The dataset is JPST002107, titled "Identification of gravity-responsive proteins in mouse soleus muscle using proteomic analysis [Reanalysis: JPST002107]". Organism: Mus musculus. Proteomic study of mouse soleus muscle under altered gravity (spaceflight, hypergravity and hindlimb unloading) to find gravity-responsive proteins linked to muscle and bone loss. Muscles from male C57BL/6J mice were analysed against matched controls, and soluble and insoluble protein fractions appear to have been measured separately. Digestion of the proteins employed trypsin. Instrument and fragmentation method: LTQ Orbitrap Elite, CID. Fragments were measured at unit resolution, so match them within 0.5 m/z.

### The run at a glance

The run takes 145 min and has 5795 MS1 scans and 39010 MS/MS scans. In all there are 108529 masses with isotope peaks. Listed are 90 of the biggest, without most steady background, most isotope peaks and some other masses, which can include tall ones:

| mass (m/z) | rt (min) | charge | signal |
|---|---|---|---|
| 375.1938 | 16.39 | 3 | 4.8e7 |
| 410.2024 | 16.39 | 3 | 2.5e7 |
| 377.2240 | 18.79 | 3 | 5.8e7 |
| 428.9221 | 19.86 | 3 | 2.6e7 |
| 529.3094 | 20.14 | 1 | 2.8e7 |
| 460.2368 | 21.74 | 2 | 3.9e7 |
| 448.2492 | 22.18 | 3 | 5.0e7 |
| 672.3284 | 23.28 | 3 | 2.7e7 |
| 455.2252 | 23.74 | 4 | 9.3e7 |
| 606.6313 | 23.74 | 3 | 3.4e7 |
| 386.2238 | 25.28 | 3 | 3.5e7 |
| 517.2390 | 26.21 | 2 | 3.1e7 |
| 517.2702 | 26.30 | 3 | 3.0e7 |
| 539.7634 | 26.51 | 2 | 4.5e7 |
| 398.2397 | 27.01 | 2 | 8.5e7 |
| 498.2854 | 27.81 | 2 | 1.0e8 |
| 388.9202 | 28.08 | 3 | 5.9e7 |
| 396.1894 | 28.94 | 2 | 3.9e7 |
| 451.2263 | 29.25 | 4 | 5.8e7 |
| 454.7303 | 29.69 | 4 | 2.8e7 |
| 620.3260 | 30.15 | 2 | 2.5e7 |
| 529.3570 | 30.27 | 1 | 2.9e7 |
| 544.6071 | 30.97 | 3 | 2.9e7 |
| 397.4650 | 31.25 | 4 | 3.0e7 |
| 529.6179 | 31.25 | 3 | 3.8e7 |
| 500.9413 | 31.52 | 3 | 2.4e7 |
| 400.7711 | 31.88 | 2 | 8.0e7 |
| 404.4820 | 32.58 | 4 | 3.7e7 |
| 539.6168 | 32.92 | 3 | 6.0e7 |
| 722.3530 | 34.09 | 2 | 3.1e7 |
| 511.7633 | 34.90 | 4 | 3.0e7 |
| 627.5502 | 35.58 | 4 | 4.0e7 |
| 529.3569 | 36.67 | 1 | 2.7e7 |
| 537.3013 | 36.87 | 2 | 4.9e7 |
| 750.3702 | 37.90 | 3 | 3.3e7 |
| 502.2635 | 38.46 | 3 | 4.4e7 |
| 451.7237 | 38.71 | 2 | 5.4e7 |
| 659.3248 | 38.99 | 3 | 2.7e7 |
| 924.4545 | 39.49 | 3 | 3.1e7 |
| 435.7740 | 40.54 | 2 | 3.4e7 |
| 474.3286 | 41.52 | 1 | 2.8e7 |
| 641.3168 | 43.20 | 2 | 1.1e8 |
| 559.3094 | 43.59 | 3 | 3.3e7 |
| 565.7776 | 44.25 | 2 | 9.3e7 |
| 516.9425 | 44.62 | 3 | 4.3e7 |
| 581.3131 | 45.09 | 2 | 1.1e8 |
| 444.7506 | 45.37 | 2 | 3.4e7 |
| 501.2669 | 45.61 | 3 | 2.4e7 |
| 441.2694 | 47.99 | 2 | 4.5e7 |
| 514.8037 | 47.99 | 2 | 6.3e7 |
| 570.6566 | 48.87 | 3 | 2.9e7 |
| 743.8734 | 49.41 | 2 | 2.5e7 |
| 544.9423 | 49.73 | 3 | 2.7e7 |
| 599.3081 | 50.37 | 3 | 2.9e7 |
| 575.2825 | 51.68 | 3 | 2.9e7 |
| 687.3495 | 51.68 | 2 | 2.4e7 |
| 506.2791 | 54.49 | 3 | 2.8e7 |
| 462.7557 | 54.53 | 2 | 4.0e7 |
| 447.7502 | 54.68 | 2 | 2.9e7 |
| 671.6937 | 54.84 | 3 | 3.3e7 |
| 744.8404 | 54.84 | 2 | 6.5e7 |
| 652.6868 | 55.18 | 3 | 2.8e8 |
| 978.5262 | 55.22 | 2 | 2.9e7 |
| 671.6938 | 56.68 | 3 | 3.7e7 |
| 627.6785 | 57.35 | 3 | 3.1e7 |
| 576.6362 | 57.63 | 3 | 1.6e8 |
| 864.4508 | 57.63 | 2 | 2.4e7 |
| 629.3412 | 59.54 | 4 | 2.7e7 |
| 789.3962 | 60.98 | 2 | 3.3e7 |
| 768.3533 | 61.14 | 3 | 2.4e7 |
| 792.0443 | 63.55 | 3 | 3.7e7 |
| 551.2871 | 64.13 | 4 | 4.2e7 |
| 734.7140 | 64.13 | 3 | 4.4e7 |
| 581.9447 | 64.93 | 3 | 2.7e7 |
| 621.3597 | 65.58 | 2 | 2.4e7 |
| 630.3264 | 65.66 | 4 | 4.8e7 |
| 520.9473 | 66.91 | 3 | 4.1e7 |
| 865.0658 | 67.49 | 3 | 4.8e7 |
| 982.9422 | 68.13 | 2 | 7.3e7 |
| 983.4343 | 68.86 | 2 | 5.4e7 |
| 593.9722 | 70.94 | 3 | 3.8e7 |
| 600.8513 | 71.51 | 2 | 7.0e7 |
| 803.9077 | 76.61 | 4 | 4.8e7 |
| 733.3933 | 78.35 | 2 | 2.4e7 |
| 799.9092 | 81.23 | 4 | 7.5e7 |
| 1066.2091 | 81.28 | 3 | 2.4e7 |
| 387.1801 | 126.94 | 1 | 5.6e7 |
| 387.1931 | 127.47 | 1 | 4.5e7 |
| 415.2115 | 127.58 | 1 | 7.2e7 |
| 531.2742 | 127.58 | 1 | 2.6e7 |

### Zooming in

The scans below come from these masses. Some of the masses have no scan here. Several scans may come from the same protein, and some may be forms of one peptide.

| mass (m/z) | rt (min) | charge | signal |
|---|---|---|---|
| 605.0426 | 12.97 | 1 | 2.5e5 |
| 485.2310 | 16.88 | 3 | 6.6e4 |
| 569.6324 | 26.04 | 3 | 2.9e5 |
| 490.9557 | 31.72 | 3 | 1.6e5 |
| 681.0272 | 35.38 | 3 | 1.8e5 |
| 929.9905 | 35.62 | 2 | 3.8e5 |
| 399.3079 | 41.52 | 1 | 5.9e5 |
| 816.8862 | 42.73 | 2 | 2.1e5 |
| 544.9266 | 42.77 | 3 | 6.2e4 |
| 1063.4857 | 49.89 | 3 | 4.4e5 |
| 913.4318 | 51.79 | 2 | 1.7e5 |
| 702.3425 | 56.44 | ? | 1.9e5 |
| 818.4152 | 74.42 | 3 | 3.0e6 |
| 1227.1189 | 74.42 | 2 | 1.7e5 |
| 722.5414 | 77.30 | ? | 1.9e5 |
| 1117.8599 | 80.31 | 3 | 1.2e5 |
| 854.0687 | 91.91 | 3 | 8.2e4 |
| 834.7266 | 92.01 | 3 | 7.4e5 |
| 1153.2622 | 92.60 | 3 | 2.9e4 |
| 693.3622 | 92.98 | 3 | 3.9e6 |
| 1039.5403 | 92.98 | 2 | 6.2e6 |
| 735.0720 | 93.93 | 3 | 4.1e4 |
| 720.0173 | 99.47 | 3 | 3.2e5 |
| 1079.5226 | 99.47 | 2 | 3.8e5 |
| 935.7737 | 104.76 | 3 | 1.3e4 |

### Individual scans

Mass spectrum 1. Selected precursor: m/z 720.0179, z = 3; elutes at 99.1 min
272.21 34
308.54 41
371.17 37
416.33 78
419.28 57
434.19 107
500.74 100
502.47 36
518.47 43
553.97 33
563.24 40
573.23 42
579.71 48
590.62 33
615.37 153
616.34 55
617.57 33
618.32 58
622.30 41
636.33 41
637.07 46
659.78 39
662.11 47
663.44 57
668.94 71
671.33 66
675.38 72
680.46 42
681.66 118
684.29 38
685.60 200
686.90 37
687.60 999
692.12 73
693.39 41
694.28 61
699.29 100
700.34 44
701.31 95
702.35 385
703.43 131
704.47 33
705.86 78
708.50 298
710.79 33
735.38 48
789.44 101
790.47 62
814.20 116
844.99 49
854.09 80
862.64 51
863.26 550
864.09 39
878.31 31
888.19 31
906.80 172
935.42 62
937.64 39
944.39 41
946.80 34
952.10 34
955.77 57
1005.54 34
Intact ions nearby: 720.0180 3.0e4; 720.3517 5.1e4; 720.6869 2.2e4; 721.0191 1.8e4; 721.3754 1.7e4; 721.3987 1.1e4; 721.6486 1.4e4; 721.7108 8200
Fragment annotation: 272.21: y2 | 419.28: y3 | 615.37: y5 | 702.35: y6 | 789.44: y7 | 500.74: y9++ | 668.94: y12++ | 863.26: y16++ | 434.19: b5 | 735.38: b8 | 935.42: b10 | 685.60: b14++ | 663.44: y13-H3PO4++ | 854.09: y16-H2O++ | 906.80: y19-H3PO4++ | 636.33: b14-H3PO4++ | 814.20: y16-H3PO4++ or y15++ | 687.60: prec-H3PO4+++ | 616.34: y5 iso1 | 703.43: y6 iso1 | 790.47: y7 iso1
Likeliest peptide: TFGGAPGFSLGS(+79.97)PLSSPVFPR (85%); alternatively other (15%)
Protein: Desmin (Des, P31001)

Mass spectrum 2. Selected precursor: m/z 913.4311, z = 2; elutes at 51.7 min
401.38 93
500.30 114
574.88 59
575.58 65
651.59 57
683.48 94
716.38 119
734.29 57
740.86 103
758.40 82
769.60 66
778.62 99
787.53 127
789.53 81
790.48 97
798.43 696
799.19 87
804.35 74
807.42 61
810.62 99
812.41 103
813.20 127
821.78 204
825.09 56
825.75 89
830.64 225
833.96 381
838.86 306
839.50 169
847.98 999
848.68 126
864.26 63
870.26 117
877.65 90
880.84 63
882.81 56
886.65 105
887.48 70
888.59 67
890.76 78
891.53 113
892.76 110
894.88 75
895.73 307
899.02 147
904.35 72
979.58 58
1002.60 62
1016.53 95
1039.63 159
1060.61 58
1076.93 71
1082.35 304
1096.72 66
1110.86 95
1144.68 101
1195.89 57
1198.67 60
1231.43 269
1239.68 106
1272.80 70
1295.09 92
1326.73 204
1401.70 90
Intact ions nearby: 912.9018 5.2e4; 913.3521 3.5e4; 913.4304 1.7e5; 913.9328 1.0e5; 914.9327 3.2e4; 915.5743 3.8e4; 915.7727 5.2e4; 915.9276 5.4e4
Fragment annotation: 810.62: y6 | 1039.63: y8 | 1239.68: y10 | 1326.73: y11 | 401.38: b4 | 500.30: b5 | 716.38: b7 | 787.53: b8 | 1016.53: b10 | 1144.68: b11 | 1272.80: b12 | 798.43: b14++ | 847.98: b15++
Likeliest peptide: DGEVVSEATQQQH(+57.02)EVL (55%); alternatively DGEVVSEATQQQHE(+57.02)VL (20%); alternatively other (25%)
Protein: Desmin (Des, P31001), if the peptide is right

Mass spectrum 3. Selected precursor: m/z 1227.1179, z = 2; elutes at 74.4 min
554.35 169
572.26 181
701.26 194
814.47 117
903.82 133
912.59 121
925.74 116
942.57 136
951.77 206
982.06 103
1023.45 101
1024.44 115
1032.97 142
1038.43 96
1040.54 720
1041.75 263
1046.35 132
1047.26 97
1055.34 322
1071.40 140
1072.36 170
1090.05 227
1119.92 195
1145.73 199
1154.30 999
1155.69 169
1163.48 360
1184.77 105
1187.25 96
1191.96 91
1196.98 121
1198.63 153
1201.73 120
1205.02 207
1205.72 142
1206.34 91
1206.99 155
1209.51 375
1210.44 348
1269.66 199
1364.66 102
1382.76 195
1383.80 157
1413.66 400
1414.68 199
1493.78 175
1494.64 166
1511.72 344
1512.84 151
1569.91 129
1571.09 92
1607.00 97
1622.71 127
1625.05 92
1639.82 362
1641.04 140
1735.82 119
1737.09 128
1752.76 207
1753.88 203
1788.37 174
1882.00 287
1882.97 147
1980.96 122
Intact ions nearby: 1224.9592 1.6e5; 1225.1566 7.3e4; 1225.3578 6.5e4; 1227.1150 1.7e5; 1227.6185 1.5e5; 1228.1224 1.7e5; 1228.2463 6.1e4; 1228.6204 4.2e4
Fragment annotation: 1040.54: y8 | 1155.69: y9 | 1269.66: y10 | 1382.76: y11 | 1511.72: y12 | 1639.82: y13 | 1752.76: y14 | 1882.00: y15 | 1980.96: y16 | 1055.34: y17++ | 572.26: b5 | 701.26: b6 | 814.47: b7 | 942.57: b8 | 1071.40: b9 | 1413.66: b12 | 1569.91: b13 | 1032.97: b17++ | 1154.30: b19++ | 1364.66: y11-H2O | 1493.78: y12-H2O | 1735.82: y14-NH3 | 554.35: b5-H2O | 1383.80: y11 iso1 | 1414.68: b12 iso1 | 1494.64: y12-H2O iso1 | 1512.84: y12 iso1 | 1571.09: b13 iso1 | 1753.88: y14 iso1 | 1882.97: y15 iso1
Likeliest peptide: TNEKVELQELNDRFANYIEK (99%)
Protein: Desmin (Des, P31001)

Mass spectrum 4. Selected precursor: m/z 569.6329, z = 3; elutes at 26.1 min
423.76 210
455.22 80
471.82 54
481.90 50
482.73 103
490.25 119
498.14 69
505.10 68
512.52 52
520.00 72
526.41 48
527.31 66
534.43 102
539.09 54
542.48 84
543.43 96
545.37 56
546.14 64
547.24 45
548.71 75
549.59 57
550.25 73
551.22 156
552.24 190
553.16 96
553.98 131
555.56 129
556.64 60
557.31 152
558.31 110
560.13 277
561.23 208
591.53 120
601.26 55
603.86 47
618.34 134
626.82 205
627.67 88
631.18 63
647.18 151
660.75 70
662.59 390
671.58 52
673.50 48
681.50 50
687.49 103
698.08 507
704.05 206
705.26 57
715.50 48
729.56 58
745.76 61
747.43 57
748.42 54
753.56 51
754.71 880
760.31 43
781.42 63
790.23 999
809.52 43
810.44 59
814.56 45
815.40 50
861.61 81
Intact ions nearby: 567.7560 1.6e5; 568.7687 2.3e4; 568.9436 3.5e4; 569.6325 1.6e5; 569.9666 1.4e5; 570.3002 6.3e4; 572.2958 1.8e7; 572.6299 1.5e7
Fragment annotation: 490.25: y4 | 618.34: y5 | 747.43: y6 | 423.76: y7++ | 591.53: y10++ | 626.82: y11++ | 662.59: y12++ | 698.08: y13++ | 754.71: y14++ | 790.23: y15++ | 455.22: b5 | 526.41: b6 | 861.61: b9
Likeliest peptide: KALAAAGYDVEKNNSR (99%)
Protein: Histone H1.2 (H1-2, P15864) (or a close relative)

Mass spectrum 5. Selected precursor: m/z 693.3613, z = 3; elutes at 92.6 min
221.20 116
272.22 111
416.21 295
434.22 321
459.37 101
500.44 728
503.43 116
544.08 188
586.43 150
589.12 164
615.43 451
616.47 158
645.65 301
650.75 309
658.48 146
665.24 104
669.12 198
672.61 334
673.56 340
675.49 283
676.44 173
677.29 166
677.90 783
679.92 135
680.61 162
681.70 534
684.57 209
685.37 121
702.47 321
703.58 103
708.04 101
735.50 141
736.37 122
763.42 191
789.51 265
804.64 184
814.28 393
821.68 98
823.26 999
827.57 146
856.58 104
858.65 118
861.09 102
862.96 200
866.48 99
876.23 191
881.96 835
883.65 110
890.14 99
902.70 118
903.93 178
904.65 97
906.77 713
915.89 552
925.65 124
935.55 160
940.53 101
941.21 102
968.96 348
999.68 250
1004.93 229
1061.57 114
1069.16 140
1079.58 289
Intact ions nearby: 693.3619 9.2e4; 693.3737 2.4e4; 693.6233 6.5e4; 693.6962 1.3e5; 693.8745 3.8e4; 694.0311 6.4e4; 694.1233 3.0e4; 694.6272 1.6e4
Against scan 1, the neutral mass is about 79.97 Da lighter. Shared peaks include that scan's b5, b8, b10, y2, y5, y6 and y7. Moved by the same mass, divided by the ion's charge: that scan's b14++ to 645.65, y16++ to 823.26.
Fragment annotation: 272.22: y2 | 615.43: y5 | 702.47: y6 | 789.51: y7 | 902.70: y8 | 999.68: y9 | 544.08: y10++ | 672.61: y13++ | 823.26: y16++ | 858.65: y17++ | 915.89: y19++ | 434.22: b5 | 735.50: b8 | 935.55: b10 | 1079.58: b12 | 589.12: b13++ | 645.65: b14++ | 903.93: b19++ | 416.21: b5-H2O | 459.37: b10-H2O++ | 1061.57: b12-H2O | 679.92: b15-H2O++ | 821.68: b18-H2O++ | 221.20: a2 | 500.44: y9++ or y4-H2O | 616.47: y5 iso1 | 703.58: y6 iso1
Likeliest peptide: TFGGAPGFSLGSPLSSPVFPR (99%)
Protein: Desmin (Des, P31001)

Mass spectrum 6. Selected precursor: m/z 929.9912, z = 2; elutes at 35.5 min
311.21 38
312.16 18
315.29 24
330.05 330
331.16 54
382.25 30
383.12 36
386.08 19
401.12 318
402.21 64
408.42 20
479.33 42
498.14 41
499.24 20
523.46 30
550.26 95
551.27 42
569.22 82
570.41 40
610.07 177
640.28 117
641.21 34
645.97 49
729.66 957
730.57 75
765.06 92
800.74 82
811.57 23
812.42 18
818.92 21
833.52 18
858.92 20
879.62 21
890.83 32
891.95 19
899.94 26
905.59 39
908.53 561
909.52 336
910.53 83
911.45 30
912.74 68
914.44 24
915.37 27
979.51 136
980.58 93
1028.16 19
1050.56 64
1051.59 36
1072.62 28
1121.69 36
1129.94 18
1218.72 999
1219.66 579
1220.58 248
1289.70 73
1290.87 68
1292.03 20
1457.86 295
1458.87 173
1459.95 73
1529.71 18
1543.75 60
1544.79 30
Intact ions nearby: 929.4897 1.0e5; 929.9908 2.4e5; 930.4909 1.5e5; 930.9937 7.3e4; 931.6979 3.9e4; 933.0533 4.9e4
Fragment annotation: 315.29: y3 | 811.57: y8 | 908.53: y9 | 979.51: y10 | 1050.56: y11 | 1121.69: y12 | 1218.72: y13 | 610.07: y13++ | 1289.70: y14 | 1457.86: y16 | 729.66: y16++ | 765.06: y17++ | 800.74: y18++ | 331.16: b3 | 1544.79: b17 | 909.52: y9 iso1 | 980.58: y10 iso1 | 1051.59: y11 iso1 | 1219.66: y13 iso1 | 1290.87: y14 iso1 | 1458.87: y16 iso1
Likeliest peptide: (+43.01)-SEAAPAAPAAAPPAEKAPAK (90%)
Protein: Histone H1.2 (H1-2, P15864)

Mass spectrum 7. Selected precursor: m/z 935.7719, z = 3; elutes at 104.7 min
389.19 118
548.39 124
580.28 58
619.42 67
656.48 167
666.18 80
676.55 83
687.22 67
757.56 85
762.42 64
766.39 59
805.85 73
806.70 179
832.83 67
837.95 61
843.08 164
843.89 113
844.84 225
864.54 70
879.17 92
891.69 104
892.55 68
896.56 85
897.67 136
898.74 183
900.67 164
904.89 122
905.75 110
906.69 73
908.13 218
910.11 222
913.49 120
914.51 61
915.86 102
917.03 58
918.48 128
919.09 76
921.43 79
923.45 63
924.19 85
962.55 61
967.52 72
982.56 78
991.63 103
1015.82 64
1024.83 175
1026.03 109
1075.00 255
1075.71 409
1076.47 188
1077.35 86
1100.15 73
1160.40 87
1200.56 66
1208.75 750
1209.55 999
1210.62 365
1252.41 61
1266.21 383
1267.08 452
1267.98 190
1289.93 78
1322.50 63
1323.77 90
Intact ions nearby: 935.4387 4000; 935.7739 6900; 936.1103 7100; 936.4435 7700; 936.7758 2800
Fragment annotation: no ion series assigned
Likeliest peptide: unknown

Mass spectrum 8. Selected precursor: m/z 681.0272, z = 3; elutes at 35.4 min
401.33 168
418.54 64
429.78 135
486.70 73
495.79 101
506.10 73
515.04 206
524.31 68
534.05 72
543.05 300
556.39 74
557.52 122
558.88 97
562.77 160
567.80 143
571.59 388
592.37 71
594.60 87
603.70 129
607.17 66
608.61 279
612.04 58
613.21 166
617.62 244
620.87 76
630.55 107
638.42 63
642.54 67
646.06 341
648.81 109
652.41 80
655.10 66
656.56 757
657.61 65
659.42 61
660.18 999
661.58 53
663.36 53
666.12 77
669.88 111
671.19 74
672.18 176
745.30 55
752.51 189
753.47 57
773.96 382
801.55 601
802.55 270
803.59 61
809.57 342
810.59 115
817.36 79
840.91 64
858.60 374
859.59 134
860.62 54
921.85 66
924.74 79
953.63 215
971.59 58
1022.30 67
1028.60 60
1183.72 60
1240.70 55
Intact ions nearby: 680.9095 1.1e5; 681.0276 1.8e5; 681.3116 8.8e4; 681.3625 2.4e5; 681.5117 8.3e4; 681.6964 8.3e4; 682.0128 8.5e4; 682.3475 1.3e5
Fragment annotation: no ion series assigned
Likeliest peptide: unassigned

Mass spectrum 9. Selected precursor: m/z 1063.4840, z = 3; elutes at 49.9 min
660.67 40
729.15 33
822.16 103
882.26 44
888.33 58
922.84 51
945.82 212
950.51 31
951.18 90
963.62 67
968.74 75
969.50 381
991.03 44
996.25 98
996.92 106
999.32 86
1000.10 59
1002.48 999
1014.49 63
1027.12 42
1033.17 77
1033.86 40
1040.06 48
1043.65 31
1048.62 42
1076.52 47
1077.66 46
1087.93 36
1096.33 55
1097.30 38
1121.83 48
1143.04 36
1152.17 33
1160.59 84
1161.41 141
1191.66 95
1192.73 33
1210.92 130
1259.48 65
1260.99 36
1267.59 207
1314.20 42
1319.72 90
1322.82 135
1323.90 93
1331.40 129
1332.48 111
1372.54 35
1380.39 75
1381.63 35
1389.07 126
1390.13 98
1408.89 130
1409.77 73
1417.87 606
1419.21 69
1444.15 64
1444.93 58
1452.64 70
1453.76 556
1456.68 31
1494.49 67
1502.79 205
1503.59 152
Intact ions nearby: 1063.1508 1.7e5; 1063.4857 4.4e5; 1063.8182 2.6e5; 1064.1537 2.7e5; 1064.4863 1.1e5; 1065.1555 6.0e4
Fragment annotation: 1076.52: y8 | 1191.66: y9 | 1319.72: y10 | 1456.68: y11 | 822.16: y12++ | 950.51: y15++ | 1096.33: y17++ | 1160.59: y18++ | 1267.59: y20++ | 1389.07: y22++ | 1417.87: y23++ | 945.82: y23+++ | 969.50: y24+++ | 1502.79: y25++ | 1002.48: y25+++ | 1210.92: b21++ | 1322.82: y21-H2O++ | 1408.89: y23-H2O++ | 1192.73: y9 iso1
Likeliest peptide: AIVAGDQN(+0.98)VEYKGTVWHKDC(+57.02)FTC(+57.02)SNC(+57.02)K (80%); alternatively AIVAGDQ(+0.98)NVEYKGTVWHKDC(+57.02)FTC(+57.02)SNC(+57.02)K (5%); alternatively other (15%)
Protein: Four and a half LIM domains protein 1 (Fhl1, P97447)

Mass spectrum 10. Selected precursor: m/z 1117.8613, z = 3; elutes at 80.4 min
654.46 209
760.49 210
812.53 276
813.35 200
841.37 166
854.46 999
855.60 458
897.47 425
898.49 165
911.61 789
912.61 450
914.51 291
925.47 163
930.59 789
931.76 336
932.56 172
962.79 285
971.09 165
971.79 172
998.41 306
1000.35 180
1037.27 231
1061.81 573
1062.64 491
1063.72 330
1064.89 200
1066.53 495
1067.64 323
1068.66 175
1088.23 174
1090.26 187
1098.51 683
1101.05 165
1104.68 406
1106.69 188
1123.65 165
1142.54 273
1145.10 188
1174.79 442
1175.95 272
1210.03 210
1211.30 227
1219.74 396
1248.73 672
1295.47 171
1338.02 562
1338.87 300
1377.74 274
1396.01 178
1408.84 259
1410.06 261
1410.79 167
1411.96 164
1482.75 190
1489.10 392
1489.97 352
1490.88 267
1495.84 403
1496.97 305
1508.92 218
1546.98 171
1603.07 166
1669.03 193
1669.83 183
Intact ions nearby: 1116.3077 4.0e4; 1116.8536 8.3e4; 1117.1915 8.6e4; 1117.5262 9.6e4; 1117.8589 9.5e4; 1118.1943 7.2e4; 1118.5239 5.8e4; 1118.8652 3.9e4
Fragment annotation: no ion series assigned
Likeliest peptide: no reliable match

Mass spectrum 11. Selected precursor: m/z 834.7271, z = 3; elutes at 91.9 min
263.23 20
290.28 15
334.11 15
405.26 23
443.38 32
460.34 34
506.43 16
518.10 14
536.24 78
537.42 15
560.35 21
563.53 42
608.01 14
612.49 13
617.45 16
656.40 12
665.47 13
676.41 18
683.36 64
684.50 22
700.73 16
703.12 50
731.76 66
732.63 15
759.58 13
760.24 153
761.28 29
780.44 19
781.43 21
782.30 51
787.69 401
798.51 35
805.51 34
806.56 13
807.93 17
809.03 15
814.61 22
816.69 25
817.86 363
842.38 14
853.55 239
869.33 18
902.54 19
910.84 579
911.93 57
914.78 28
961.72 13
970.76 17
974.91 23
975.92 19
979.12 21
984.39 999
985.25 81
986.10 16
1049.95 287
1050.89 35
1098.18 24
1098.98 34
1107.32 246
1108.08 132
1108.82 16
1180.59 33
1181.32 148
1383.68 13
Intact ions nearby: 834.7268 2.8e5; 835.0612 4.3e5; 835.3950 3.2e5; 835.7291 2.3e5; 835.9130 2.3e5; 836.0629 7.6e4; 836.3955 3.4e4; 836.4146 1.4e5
Fragment annotation: 805.51: y7 | 560.35: y10++ | 703.12: y13++ | 731.76: y14++ | 760.24: y15++ | 817.86: y16++ | 910.84: y18++ | 1107.32: y21++ | 1180.59: y22++ | 787.69: y22+++ | 536.24: b5 | 683.36: b6 | 798.51: b7 | 1098.18: y21-H2O++ | 984.39: b9 or y19++ | 1049.95: y20++ or b21++ | 537.42: b5 iso1 | 684.50: b6 iso1 | 806.56: y7 iso1
Likeliest peptide: AAFDMFDADGGGDISVKELGTVMR (99%)
Protein: Troponin C, skeletal muscle (Tnnc2, P20801)

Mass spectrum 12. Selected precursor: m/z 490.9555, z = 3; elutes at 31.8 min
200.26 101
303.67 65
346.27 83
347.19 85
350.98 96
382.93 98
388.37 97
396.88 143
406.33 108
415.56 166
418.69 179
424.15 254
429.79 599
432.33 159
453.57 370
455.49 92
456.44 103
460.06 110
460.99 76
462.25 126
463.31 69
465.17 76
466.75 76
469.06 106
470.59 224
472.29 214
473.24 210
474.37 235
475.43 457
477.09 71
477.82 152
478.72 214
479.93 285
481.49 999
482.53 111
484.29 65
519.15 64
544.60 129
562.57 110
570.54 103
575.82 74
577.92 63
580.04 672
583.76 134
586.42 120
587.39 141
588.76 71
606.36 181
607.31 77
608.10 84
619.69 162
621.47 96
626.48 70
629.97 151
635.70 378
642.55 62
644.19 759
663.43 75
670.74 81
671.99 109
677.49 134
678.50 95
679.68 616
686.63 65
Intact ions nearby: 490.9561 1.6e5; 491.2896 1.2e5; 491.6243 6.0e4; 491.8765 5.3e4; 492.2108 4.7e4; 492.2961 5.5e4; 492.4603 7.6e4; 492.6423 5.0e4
Fragment annotation: 346.27: y3 | 474.37: y4 | 587.39: y5 | 350.98: y6++ | 415.56: y7++ | 479.93: y8++ | 544.60: y9++ | 580.04: y10++ | 644.19: y11++ | 429.79: y11+++ | 679.68: y12++ | 453.57: y12+++
Likeliest peptide: IAKAEEELIKAQK (99%)
Protein: a variant or close relative of Myc box-dependent-interacting protein 1 (Bin1, O08539)

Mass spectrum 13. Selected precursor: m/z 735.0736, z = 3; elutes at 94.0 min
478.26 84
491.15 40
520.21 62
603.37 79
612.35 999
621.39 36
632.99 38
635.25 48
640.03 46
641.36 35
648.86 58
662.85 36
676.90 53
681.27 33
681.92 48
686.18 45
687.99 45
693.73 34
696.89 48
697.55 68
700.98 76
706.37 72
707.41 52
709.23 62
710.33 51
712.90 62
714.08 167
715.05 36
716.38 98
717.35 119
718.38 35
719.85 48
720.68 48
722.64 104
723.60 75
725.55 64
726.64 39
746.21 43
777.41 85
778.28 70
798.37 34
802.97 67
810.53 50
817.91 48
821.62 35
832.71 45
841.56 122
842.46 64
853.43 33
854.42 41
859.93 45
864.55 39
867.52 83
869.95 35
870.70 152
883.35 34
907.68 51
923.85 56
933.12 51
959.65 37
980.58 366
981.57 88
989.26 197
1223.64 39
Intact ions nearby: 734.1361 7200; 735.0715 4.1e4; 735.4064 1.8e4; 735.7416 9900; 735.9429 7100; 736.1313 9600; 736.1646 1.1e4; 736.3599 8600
Fragment annotation: 478.26: y4 | 841.56: y7 | 1223.64: y11 | 612.35: y11++ | 989.26: y18++ | 810.53: b7 | 867.52: b8 | 980.58: b9 | 681.92: b13++ | 842.46: y7 iso1 | 981.57: b9 iso1
Likeliest peptide: ILINKDIGLPN(+0.98)GLTFDPFSK (70%); alternatively other (30%)
Protein: Nidogen-2 (Nid2, O88322), if the peptide is right

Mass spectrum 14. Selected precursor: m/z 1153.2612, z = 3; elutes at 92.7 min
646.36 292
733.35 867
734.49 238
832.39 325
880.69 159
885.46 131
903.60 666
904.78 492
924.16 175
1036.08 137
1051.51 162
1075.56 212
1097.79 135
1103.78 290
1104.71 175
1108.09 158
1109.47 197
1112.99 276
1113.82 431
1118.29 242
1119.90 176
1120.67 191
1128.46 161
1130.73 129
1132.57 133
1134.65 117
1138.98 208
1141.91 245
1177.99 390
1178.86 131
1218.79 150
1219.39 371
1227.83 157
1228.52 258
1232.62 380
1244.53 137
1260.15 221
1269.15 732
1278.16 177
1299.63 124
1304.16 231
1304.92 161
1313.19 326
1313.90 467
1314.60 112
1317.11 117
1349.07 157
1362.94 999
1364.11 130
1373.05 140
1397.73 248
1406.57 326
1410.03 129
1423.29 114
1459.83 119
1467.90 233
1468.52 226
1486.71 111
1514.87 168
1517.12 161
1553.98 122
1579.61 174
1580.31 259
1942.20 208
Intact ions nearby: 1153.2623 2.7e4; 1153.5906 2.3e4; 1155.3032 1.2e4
Fragment annotation: 646.36: y5 | 733.35: y6 | 832.39: y7 | 903.60: y8 | 1232.62: y11 | 1113.82: b21++ | 1177.99: b22++ | 1228.52: b23++ | 1278.16: b24++ | 1313.90: b25++ | 1362.94: b26++ | 1406.57: b27++ | 885.46: y8-H2O | 1269.15: b24-H2O++ | 1397.73: b27-H2O++ | 734.49: y6 iso1 | 904.78: y8 iso1
Likeliest peptide: LK(+58.01)PPFPADVGVFGC(+57.02)PTTVANVETVAVSPTIC(+57.02)R (30%); alternatively other (70%)
Protein: NADH dehydrogenase [ubiquinone] flavoprotein 1, mitochondrial (Ndufv1, Q91YT0), if the peptide is right

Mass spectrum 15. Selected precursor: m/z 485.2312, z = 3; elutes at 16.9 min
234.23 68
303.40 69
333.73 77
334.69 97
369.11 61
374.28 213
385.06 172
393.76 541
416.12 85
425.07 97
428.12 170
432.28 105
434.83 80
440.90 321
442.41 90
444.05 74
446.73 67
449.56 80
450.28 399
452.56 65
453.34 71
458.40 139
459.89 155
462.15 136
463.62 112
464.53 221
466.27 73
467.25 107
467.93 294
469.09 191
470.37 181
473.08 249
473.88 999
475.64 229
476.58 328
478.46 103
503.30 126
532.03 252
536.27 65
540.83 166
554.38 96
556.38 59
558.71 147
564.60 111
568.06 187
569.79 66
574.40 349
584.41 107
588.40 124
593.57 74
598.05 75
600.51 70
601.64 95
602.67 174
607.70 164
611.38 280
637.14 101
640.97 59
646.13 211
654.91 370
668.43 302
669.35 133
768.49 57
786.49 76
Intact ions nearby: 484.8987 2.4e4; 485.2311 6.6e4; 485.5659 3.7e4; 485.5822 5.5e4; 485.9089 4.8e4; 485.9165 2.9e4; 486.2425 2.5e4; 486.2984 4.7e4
Fragment annotation: 303.40: y2 | 374.28: y3 | 503.30: y4 | 574.40: y5 | 786.49: y7 | 393.76: y7++ | 554.38: b6 | 668.43: b7 | 334.69: b7++ | 440.90: b9++ | 476.58: b10++ | 540.83: b11++ | 556.38: y5-H2O | 768.49: y7-H2O | 536.27: b6-H2O | 669.35: b7 iso1
Likeliest peptide: RGPGGENPDAEAQR (99%)
Protein: Proline rich basic protein 1 (Prob1, A0A087WR45)

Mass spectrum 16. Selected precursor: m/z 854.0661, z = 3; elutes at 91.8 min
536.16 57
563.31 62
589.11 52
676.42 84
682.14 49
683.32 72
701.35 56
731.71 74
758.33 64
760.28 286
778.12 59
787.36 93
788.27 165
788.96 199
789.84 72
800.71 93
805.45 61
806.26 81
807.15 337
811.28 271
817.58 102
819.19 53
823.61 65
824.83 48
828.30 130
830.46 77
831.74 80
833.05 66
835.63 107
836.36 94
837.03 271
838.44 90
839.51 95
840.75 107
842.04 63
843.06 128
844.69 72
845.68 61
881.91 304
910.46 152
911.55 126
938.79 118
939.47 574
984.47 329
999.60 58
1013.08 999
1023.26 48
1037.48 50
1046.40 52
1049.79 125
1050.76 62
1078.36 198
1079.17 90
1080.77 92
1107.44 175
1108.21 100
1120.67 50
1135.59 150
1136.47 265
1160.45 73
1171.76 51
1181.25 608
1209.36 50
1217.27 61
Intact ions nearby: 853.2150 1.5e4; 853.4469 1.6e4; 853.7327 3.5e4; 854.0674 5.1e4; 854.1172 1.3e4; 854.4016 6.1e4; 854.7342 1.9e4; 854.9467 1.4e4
Fragment annotation: 563.31: y5 | 676.42: y6 | 805.45: y7 | 760.28: y14++ | 788.96: y15++ | 881.91: y17++ | 939.47: y18++ | 1013.08: y19++ | 1136.47: y21++ | 807.15: y22+++ | 536.16: b5 | 683.32: b6 | 984.47: b9 | 999.60: b19++ | 787.36: y7-H2O | 1078.36: y20++ or b21++
Likeliest peptide: AAFDMFDADGGGDISVK(+58.01)ELGTVMR (35%); alternatively other (65%)
Protein: Troponin C, skeletal muscle (Tnnc2, P20801), if the peptide is right

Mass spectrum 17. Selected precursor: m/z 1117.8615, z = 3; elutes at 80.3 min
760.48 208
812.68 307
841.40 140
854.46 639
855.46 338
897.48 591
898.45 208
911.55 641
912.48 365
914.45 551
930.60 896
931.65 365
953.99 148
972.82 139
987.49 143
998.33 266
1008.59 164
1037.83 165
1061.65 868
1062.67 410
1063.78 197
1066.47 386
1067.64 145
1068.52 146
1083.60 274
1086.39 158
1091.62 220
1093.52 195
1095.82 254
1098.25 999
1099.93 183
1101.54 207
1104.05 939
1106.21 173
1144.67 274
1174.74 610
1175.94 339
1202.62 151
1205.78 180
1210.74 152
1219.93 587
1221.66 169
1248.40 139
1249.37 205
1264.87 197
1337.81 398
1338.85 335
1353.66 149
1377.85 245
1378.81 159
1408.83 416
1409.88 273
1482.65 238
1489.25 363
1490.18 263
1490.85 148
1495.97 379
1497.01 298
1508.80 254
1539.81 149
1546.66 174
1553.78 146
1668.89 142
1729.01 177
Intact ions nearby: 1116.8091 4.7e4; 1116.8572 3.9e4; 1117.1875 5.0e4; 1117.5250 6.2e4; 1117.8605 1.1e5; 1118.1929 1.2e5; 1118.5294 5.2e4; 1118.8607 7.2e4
Fragment annotation: no ion series assigned
Likeliest peptide: no peptide assigned

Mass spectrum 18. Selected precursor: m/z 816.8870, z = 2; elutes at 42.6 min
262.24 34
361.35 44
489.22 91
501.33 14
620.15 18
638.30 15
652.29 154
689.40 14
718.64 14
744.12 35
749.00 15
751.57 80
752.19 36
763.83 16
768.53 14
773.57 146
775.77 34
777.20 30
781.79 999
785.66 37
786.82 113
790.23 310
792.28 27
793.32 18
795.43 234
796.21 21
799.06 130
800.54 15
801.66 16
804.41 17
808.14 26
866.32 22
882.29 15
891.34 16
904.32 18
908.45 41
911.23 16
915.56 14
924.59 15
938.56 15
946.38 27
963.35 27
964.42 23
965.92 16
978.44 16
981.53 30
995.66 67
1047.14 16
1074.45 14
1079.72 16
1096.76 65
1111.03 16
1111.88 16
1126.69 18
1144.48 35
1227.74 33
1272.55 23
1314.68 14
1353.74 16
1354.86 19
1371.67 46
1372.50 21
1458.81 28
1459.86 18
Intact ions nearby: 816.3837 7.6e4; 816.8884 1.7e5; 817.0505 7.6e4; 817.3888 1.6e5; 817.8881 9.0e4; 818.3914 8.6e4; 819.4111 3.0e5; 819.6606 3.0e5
Fragment annotation: 262.24: y2 | 361.35: y3 | 489.22: y4 | 652.29: y5 | 751.57: y6 | 908.45: y7 | 995.66: y8 | 1096.76: y9 | 1227.74: y10 | 981.53: b10 | 1144.48: b11 | 1272.55: b12 | 1371.67: b13 | 1458.81: b14 | 963.35: b10-H2O | 808.14: prec-H2O++ | 1372.50: b13 iso1 | 1459.86: b14 iso1
Likeliest peptide: GSSSSMTSR(+0.98)VYQVSR (90%)
Protein: Desmin (Des, P31001)

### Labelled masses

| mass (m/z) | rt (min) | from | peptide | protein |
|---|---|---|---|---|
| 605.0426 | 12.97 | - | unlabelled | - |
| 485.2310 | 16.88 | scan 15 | RGPGGENPDAEAQR | Prob1 |
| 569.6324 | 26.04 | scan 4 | KALAAAGYDVEKNNSR | H1-2 (or a close relative) |
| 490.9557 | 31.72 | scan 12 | IAKAEEELIKAQK | a variant or close relative of Bin1 |
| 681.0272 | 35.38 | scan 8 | unlabelled | - |
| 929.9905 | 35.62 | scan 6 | (+43.01)-SEAAPAAPAAAPPAEKAPAK | H1-2 |
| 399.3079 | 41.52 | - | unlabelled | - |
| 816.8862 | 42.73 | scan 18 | GSSSSMTSR(+0.98)VYQVSR | Des |
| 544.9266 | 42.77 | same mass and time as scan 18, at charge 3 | GSSSSMTSR(+0.98)VYQVSR | Des |
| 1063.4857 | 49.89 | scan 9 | AIVAGDQN(+0.98)VEYKGTVWHKDC(+57.02)FTC(+57.02)SNC(+57.02)K (site uncertain) | Fhl1 |
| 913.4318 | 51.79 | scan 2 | DGEVVSEATQQQH(+57.02)EVL (uncertain) | Des, if the peptide is right |
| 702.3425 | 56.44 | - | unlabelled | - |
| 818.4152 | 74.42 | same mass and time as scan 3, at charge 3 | TNEKVELQELNDRFANYIEK | Des |
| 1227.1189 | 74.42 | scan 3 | TNEKVELQELNDRFANYIEK | Des |
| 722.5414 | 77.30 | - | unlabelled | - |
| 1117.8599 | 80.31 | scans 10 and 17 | unlabelled | - |
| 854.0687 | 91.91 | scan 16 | AAFDMFDADGGGDISVK(+58.01)ELGTVMR (only a guess) | Tnnc2, if the peptide is right |
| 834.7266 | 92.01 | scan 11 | AAFDMFDADGGGDISVKELGTVMR | Tnnc2 |
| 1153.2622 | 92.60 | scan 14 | LK(+58.01)PPFPADVGVFGC(+57.02)PTTVANVETVAVSPTIC(+57.02)R (only a guess) | Ndufv1, if the peptide is right |
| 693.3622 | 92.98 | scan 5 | TFGGAPGFSLGSPLSSPVFPR | Des |
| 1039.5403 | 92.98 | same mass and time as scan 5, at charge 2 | TFGGAPGFSLGSPLSSPVFPR | Des |
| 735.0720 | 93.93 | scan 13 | ILINKDIGLPN(+0.98)GLTFDPFSK (uncertain) | Nid2, if the peptide is right |
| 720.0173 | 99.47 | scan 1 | TFGGAPGFSLGS(+79.97)PLSSPVFPR | Des |
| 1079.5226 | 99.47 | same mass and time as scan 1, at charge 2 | TFGGAPGFSLGS(+79.97)PLSSPVFPR | Des |
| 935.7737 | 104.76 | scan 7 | unlabelled | - |

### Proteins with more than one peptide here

- Scans 1, 3, 5 and 18: 3 peptides of Desmin (Des, P31001). These scans cover residues 17-37, 44-58 and 105-124 of its 469 residues. Scan 2 may belong here too.
- Scans 4 and 6: 2 peptides of Histone H1.2 (H1-2, P15864). These scans cover residues 2-21 and 64-79 of its 212 residues. 1 of the peptides could also come from a close relative.